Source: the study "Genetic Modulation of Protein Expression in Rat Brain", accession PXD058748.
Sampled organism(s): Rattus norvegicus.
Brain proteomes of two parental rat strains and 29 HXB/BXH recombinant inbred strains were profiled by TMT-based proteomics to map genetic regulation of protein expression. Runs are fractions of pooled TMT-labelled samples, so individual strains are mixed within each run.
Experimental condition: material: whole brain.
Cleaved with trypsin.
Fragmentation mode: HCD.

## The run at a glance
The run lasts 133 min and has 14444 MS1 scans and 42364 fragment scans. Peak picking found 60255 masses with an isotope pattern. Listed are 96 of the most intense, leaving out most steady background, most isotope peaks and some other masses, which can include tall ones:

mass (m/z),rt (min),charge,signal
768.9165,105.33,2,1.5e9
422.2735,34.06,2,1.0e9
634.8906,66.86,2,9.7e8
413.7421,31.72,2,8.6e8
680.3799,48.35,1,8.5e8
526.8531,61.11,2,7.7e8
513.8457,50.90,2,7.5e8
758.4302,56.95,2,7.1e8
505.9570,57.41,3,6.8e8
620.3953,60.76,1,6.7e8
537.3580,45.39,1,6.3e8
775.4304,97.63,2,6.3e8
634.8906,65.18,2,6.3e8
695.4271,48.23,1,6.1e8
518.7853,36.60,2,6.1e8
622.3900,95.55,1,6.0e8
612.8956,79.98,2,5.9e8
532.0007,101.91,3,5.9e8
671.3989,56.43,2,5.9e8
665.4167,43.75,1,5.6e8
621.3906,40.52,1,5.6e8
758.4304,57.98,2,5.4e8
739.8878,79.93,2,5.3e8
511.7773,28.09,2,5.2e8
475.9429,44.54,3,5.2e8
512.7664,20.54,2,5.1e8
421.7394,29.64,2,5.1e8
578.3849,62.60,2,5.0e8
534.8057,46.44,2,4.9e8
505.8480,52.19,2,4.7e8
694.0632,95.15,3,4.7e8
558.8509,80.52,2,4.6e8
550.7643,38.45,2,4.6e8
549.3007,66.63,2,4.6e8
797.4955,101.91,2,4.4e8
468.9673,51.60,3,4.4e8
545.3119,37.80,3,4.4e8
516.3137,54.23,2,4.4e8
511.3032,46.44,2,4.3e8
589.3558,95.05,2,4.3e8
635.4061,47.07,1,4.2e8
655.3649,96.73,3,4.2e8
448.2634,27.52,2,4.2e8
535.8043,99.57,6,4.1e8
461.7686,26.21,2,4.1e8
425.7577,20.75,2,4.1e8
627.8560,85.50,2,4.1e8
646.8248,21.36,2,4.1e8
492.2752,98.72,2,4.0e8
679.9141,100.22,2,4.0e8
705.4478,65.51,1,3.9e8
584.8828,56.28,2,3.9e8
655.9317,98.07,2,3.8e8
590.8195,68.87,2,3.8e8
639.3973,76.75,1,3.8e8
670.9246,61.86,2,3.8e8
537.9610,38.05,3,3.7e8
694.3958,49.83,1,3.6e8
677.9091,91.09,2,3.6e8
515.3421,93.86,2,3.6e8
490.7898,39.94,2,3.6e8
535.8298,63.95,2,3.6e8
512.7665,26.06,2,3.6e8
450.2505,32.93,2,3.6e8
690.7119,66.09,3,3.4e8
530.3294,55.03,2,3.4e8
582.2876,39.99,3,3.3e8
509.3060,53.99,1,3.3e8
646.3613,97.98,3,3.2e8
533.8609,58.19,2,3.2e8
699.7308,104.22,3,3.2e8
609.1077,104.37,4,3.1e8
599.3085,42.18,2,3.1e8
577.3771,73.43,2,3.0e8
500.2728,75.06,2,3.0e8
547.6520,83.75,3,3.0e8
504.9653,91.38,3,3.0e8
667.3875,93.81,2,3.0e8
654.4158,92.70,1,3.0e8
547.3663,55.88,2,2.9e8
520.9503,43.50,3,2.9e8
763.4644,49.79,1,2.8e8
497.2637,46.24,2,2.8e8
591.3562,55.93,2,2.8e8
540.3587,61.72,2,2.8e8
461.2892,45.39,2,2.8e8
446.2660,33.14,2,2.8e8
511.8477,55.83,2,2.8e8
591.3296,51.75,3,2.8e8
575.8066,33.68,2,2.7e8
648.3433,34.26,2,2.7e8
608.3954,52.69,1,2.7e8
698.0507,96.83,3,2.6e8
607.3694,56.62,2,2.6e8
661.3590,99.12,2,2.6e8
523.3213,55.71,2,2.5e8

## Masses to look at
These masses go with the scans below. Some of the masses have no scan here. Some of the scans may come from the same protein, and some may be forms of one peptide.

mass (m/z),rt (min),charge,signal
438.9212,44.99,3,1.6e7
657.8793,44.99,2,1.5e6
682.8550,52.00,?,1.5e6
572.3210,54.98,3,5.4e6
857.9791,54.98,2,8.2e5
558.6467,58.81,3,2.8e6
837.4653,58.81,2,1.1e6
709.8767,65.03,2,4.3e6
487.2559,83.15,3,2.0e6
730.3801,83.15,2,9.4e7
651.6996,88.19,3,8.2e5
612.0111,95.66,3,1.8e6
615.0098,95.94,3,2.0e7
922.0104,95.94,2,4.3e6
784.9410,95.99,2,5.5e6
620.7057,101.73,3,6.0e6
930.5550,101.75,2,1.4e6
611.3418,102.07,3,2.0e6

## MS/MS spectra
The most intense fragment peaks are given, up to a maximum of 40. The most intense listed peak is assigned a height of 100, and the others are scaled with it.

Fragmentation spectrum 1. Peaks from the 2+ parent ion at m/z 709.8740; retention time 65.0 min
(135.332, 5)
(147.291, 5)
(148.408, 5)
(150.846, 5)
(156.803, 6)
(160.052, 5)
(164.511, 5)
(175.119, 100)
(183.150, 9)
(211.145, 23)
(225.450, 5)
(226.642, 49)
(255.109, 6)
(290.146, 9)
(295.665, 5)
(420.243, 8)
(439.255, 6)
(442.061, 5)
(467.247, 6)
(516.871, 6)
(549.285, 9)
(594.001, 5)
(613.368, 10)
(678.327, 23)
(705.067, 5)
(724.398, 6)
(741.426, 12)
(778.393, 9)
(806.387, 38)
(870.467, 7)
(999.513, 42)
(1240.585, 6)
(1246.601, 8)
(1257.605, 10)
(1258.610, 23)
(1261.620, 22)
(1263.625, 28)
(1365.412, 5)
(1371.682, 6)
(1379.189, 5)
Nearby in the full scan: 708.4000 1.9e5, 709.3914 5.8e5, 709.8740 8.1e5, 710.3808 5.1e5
Ranking:
  [+304.2071]-DEEQPLLDR, 0.90
Protein: Sad1 and UNC84 domain containing 1 (Sun1, A0A8I6A5F2)
Fragment matches: 175.119: y1; 183.150: internal PL-CO; 211.145: internal PL; 290.146: y2; 420.243: b1; 439.255: internal PLLD; 549.285: b2; 613.368: y5; 678.327: b3; 724.398: y6-NH3; 741.426: y6; 778.393: a4; 806.387: b4; 870.467: y7; 999.513: y8

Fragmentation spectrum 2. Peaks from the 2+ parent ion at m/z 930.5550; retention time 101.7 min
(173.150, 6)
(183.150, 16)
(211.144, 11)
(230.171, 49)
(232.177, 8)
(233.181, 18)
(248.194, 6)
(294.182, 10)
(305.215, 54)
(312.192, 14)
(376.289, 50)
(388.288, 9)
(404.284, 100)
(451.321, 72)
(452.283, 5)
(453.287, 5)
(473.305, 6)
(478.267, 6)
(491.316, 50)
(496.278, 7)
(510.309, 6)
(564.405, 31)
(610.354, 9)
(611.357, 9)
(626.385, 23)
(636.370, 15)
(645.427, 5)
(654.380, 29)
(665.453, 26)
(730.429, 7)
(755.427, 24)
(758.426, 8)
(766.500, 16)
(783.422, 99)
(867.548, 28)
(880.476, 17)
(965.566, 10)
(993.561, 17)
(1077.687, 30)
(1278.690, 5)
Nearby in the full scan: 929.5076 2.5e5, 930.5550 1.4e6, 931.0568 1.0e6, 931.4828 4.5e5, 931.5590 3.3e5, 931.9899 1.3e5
Ranking:
  [+304.2071]-VSYEPITTTLK[+304.2071], 0.99
Protein: Sodium channel protein type 3 subunit alpha (Scn3a, P08104) (or a close relative)
Fragment matches: 183.150: internal PI-CO; 211.144: internal PI; 294.182: internal PIT-H2O; 305.215: whole tag; 312.192: internal PIT; 376.289: a1; 404.284: b1; 451.321: y1; 473.305: b2-H2O; 491.316: b2; 564.405: y2; 626.385: a3; 636.370: b3-H2O; 654.380: b3; 665.453: y3; 755.427: a4; 766.500: y4; 783.422: b4; 867.548: y5; 880.476: b5; 965.566: a6; 993.561: b6; 1077.687: y7; 1278.690: b9-H2O

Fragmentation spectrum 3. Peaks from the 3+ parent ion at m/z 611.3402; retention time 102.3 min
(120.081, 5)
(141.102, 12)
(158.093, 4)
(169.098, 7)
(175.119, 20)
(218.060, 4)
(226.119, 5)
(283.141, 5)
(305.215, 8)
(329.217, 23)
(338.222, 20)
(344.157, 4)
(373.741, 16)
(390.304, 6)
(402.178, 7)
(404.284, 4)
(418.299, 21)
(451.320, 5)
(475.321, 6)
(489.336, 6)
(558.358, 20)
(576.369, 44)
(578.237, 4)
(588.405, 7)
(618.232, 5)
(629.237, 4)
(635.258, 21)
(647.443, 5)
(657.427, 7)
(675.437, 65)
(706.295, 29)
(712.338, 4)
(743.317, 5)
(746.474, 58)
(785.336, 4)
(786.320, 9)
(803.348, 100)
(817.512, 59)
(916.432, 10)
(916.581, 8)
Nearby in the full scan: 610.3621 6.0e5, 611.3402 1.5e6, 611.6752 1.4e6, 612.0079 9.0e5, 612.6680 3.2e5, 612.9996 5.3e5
Ranking:
  [+304.2071]-IGTVAAVLPAGGC[+57.0215]GER, 0.99
Protein: D-ribitol-5-phosphate cytidylyltransferase (Crppa, Q5S6T3)
Fragment matches: 141.102: internal PA-CO; 158.093: y1-NH3; 169.098: internal PA; 175.119: y1; 218.060: internal GC[+57.0215]; 226.119: internal PAG; 283.141: internal PAGG; 305.215: whole tag; 344.157: y3-NH3; 390.304: a1; 402.178: y8 2+; 418.299: b1; 475.321: b2; 558.358: b3-H2O; 576.369: b3; 578.237: y5; 618.232: y6-NH3; 635.258: y6; 647.443: a4; 657.427: b4-H2O; 675.437: b4; 706.295: y7; 746.474: b5; 785.336: y8-H2O; 786.320: y8-NH3; 803.348: y8; 817.512: b6; 916.432: y9; 916.581: b7

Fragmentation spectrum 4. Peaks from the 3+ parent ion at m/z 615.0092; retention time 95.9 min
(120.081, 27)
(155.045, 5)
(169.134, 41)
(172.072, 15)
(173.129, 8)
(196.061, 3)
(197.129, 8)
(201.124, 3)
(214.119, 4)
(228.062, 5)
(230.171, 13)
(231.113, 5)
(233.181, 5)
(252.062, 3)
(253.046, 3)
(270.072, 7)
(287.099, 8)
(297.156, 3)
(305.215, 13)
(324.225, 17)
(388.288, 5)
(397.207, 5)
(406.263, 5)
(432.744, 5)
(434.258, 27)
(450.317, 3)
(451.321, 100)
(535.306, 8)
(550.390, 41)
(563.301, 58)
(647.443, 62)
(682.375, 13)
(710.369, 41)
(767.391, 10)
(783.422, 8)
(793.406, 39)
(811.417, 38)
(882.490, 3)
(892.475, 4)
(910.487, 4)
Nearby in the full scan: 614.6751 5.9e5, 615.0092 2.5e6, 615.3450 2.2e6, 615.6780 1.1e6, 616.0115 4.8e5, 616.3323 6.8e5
Ranking:
  [+304.2071]-EEFTVNGDPVK[+304.2071], 0.99
Protein: Glutamate receptor ionotropic, NMDA 1 (Grin1, P35439)
Fragment matches: 120.081: imm(F); 169.134: internal PV-CO; 172.072: internal NG; 173.129: internal TV-CO; 197.129: internal PV; 201.124: internal TV; 214.119: internal VN; 287.099: internal NGD; 305.215: whole tag; 324.225: y3 2+; 406.263: a1; 434.258: b1; 451.321: y1; 535.306: a2; 550.390: y2; 563.301: b2; 647.443: y3; 682.375: a3; 710.369: b3; 783.422: a4; 793.406: b4-H2O; 811.417: b4; 882.490: a5; 892.475: b5-H2O; 910.487: b5

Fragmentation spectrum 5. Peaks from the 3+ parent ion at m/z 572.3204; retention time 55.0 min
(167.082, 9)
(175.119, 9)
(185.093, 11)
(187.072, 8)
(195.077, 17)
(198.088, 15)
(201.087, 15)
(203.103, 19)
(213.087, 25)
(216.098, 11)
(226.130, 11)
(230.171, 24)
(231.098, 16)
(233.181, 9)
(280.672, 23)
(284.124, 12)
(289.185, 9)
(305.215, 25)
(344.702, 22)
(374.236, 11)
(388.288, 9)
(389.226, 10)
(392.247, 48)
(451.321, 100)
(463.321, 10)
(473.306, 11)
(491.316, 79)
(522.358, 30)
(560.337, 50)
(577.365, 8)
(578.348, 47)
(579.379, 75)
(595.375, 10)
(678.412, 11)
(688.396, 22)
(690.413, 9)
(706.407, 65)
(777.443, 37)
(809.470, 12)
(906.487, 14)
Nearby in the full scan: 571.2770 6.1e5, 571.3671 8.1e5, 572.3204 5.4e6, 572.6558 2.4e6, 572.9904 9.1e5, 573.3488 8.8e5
Ranking:
  [+304.2071]-SVSQAETEGAK[+304.2071], 0.99
Protein: GRIP and coiled-coil domain-containing protein 2 (Gcc2, D3ZZL9)
Fragment matches: 187.072: internal EG; 198.088: internal SQ-H2O; 201.087: internal AE; 203.103: internal ET-CO; 213.087: internal ET-H2O; 216.098: internal SQ; 231.098: internal ET; 305.215: whole tag; 392.247: b1; 451.321: y1; 463.321: a2; 473.306: b2-H2O; 491.316: b2; 522.358: y2; 560.337: b3-H2O; 578.348: b3; 579.379: y3; 678.412: a4; 688.396: b4-H2O; 690.413: y4-H2O; 706.407: b4; 777.443: b5; 809.470: y5; 906.487: b6

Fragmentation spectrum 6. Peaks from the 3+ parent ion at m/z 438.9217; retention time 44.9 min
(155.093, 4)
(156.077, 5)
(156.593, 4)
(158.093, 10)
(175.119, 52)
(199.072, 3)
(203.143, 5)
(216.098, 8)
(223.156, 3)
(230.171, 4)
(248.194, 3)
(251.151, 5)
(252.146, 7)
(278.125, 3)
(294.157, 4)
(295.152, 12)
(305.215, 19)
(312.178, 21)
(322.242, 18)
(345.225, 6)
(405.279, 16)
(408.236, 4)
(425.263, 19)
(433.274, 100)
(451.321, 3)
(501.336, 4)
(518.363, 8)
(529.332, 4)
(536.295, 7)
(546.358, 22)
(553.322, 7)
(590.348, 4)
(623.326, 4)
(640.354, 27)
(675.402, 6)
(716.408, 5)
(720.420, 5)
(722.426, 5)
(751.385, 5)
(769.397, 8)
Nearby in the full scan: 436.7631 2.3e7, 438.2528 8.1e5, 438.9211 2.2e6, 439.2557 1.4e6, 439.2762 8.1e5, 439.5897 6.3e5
Ranking:
  [+304.2071]-QLESQLHR, 0.99
Protein: Utrophin (Utrn, G3V7L1) (or a close relative)
Fragment matches: 156.593: y2 2+; 158.093: y1-NH3; 175.119: y1; 216.098: internal SQ; 223.156: internal LH-CO; 251.151: internal LH; 295.152: y2-NH3; 305.215: whole tag; 312.178: y2; 405.279: a1; 408.236: y3-NH3; 425.263: y3; 433.274: b1; 518.363: a2; 529.332: b2-NH3; 536.295: y4-NH3; 546.358: b2; 553.322: y4; 623.326: y5-NH3; 640.354: y5; 675.402: b3; 751.385: y6-H2O; 769.397: y6

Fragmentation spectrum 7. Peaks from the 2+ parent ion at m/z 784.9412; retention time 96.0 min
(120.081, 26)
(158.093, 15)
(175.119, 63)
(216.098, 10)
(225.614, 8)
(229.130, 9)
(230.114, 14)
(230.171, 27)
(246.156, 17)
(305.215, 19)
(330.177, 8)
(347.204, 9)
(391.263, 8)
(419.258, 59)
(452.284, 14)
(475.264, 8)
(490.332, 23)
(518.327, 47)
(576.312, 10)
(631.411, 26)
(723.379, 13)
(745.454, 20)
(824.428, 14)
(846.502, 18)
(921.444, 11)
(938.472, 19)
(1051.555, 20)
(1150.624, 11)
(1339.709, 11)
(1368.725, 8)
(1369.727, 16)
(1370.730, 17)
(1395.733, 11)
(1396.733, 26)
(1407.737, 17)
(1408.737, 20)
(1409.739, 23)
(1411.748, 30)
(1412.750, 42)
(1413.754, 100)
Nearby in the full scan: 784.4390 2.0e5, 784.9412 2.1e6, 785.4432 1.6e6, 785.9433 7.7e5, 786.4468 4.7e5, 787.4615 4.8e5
Ranking:
  [+304.2071]-NVINTFTQTAR, 0.99
Protein: NADPH:adrenodoxin oxidoreductase, mitochondrial (Fdxr, P56522)
Fragment matches: 120.081: imm(F); 158.093: y1-NH3; 175.119: y1; 216.098: internal NT; 229.130: y2-NH3; 230.114: internal TQ; 246.156: y2; 305.215: whole tag; 330.177: y3-NH3; 347.204: y3; 391.263: a1; 419.258: b1; 475.264: y4; 490.332: a2; 518.327: b2; 576.312: y5; 631.411: b3; 723.379: y6; 745.454: b4; 824.428: y7; 846.502: b5; 921.444: y8-NH3; 938.472: y8; 1051.555: y9; 1150.624: y10

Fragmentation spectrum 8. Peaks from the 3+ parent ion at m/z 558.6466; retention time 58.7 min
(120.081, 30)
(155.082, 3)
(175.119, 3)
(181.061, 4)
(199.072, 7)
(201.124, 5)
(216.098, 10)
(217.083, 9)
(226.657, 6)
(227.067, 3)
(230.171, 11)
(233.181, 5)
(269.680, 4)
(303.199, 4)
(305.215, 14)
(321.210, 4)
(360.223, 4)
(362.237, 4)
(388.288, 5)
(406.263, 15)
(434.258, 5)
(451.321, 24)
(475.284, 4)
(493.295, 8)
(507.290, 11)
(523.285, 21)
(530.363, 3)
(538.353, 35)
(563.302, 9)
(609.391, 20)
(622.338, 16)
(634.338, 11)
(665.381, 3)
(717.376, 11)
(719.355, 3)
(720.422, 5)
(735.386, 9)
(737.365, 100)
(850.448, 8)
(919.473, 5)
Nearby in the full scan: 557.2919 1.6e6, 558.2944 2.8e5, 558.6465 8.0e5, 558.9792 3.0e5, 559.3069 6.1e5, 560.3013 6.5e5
Ranking:
  [+304.2071]-TSEDISQASK[+304.2071], 0.99
Protein: Actin binding LIM protein family, member 3 (Ablim3, A0ABK0M3S5)
Fragment matches: 199.072: internal SE-H2O; 201.124: internal IS; 216.098: internal SQ; 217.083: internal SE; 269.680: y2 2+; 305.215: whole tag; 360.223: y4-H2O 2+; 406.263: b1; 451.321: y1; 475.284: b2-H2O; 493.295: b2; 538.353: y2; 609.391: y3; 622.338: b3; 719.355: b4-H2O; 720.422: y4-NH3; 737.365: b4; 850.448: b5; 919.473: b6-H2O

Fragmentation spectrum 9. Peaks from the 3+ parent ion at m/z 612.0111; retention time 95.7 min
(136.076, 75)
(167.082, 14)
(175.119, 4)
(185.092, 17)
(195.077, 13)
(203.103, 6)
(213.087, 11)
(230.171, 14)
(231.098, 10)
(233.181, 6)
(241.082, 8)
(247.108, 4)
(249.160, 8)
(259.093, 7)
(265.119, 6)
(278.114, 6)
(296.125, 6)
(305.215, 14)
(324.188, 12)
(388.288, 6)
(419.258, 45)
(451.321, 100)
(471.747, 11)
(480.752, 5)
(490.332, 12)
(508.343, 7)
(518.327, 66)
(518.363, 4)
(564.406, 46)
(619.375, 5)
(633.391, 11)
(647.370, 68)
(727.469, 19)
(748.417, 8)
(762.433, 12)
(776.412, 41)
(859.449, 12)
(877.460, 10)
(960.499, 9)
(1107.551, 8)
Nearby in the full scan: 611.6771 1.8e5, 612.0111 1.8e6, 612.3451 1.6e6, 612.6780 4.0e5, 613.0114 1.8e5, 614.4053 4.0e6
Ranking:
  [+304.2071]-NVEETTEYLK[+304.2071], 0.99
Protein: Utrophin (Utrn, G3V7L1)
Fragment matches: 136.076: imm(Y); 185.092: internal TT-H2O; 203.103: internal TT; 213.087: internal ET-H2O; 231.098: internal ET; 241.082: internal EE-H2O; 259.093: internal EE; 305.215: whole tag; 419.258: b1; 451.321: y1; 490.332: a2; 518.327: b2; 564.406: y2; 619.375: a3; 647.370: b3; 727.469: y3; 748.417: a4; 776.412: b4; 859.449: b5-H2O; 877.460: b5; 960.499: b6-H2O; 1107.551: b7

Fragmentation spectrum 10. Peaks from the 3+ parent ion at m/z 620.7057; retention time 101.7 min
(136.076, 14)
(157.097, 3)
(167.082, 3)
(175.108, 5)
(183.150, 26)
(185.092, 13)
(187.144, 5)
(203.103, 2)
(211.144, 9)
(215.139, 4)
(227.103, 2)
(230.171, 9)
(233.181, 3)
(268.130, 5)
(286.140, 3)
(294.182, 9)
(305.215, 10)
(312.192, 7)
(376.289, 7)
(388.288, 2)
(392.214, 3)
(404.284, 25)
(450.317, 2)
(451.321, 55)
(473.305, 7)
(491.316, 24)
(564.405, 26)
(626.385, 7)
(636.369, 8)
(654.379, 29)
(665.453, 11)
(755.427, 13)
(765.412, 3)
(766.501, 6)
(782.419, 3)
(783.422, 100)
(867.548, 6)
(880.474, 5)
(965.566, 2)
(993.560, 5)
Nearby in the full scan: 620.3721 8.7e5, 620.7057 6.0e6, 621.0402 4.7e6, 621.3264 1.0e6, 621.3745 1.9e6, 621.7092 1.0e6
The same neutral mass as scan 2, in a different charge state and at about the same time. Recurring here: scan 2's b4, b5, b6, y1, y2, y3, y4 and y5.
Ranking:
  [+304.2071]-VSYEPITTTLK[+304.2071], 0.99
Protein: Sodium channel protein type 3 subunit alpha (Scn3a, P08104) (or a close relative)
Fragment matches: 136.076: imm(Y); 175.108: internal TT-CO; 183.150: internal PI-CO; 185.092: internal TT-H2O; 187.144: internal IT-CO; 203.103: internal TT; 211.144: internal PI; 215.139: internal IT; 227.103: internal EP; 294.182: internal PIT-H2O; 305.215: whole tag; 312.192: internal PIT; 376.289: a1; 404.284: b1; 451.321: y1; 473.305: b2-H2O; 491.316: b2; 564.405: y2; 626.385: a3; 636.369: b3-H2O; 654.379: b3; 665.453: y3; 755.427: a4; 765.412: b4-H2O; 766.501: y4; 783.422: b4; 867.548: y5; 880.474: b5; 965.566: a6; 993.560: b6

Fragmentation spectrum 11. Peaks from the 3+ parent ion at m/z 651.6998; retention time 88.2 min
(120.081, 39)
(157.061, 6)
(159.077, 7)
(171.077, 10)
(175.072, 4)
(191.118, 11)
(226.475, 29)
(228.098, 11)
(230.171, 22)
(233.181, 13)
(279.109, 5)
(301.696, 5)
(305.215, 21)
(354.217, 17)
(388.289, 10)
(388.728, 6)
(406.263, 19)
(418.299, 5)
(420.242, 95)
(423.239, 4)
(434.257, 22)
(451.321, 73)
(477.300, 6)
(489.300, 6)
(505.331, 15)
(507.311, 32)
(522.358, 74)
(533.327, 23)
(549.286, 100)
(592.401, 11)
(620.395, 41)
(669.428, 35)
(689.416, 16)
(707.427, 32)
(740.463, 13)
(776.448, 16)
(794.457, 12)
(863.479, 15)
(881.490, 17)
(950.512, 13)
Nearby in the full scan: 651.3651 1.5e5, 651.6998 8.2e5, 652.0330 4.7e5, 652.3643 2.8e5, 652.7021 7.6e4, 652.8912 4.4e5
Ranking:
  [+304.2071]-TTLSSSSTGSAFAK[+304.2071], 0.99
Protein: Mitochondrial antiviral-signaling protein (Mavs, Q66HG9)
Fragment matches: 120.081: imm(F); 157.061: internal SS-H2O; 159.077: internal TG; 175.072: internal SS; 305.215: whole tag; 406.263: b1; 451.321: y1; 489.300: b2-H2O; 505.331: y2-NH3; 507.311: b2; 522.358: y2; 592.401: a3; 620.395: b3; 669.428: y3; 689.416: b4-H2O; 707.427: b4; 740.463: y4; 776.448: b5-H2O; 794.457: b5; 863.479: b6-H2O; 881.490: b6; 950.512: b7-H2O

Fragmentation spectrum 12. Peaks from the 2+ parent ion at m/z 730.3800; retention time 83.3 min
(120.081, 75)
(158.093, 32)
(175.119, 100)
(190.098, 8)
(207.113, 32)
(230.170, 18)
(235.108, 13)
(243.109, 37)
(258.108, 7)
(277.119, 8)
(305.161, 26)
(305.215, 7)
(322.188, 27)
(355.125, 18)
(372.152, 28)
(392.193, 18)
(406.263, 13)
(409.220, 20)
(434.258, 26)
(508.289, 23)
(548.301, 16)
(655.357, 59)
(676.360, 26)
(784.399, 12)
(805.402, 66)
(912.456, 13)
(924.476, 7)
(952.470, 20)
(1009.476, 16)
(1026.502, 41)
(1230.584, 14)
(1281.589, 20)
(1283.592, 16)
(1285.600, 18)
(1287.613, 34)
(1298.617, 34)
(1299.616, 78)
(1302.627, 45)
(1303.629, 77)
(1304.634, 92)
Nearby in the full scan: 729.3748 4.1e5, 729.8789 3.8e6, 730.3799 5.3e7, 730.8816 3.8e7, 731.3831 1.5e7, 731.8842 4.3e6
Ranking:
  [+304.2071]-ENQEFVSFR, 0.99
Protein: Glioblastoma amplified sequence (Nipsnap2, Q5RK08)
Fragment matches: 120.081: imm(F); 158.093: y1-NH3; 175.119: y1; 207.113: internal SF-CO; 235.108: internal SF; 243.109: internal NQ; 258.108: internal QE; 277.119: internal EF; 305.161: y2-NH3; 305.215: whole tag; 322.188: y2; 372.152: internal NQE; 392.193: y3-NH3; 406.263: a1; 409.220: y3; 434.258: b1; 508.289: y4; 548.301: b2; 655.357: y5; 676.360: b3; 784.399: y6; 805.402: b4; 912.456: y7; 924.476: a5; 952.470: b5; 1009.476: y8-NH3; 1026.502: y8

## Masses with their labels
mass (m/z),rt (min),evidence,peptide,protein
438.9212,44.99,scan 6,[+304.2071]-QLESQLHR,Utrn (or a close relative)
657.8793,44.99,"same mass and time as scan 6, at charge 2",[+304.2071]-QLESQLHR,Utrn (or a close relative)
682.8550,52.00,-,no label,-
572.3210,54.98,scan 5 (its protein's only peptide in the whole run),[+304.2071]-SVSQAETEGAK[+304.2071],Gcc2 (rests on one peptide)
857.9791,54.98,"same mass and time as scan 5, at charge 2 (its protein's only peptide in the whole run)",[+304.2071]-SVSQAETEGAK[+304.2071],Gcc2 (rests on one peptide)
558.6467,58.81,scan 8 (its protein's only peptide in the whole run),[+304.2071]-TSEDISQASK[+304.2071],Ablim3 (rests on one peptide)
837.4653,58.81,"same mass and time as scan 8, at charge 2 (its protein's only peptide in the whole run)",[+304.2071]-TSEDISQASK[+304.2071],Ablim3 (rests on one peptide)
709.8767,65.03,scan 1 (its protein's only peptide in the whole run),[+304.2071]-DEEQPLLDR,Sun1 (rests on one peptide)
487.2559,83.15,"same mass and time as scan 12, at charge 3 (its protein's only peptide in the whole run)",[+304.2071]-ENQEFVSFR,Nipsnap2 (rests on one peptide)
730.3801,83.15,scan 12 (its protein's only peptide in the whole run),[+304.2071]-ENQEFVSFR,Nipsnap2 (rests on one peptide)
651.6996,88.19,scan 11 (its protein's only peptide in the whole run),[+304.2071]-TTLSSSSTGSAFAK[+304.2071],Mavs (rests on one peptide)
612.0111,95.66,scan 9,[+304.2071]-NVEETTEYLK[+304.2071],Utrn
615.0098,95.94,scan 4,[+304.2071]-EEFTVNGDPVK[+304.2071],Grin1
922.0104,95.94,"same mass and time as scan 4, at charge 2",[+304.2071]-EEFTVNGDPVK[+304.2071],Grin1
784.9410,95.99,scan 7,[+304.2071]-NVINTFTQTAR,Fdxr
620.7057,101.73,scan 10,[+304.2071]-VSYEPITTTLK[+304.2071],Scn3a (or a close relative)
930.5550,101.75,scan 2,[+304.2071]-VSYEPITTTLK[+304.2071],Scn3a (or a close relative)
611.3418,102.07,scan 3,[+304.2071]-IGTVAAVLPAGGC[+57.0215]GER,Crppa

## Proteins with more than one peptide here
- Scans 6 and 9: 2 peptides of Utrophin (Utrn, G3V7L1). These scans cover residues 2399-2408 and 3328-3335 of its 3419 residues. 1 of the peptides could also come from a close relative.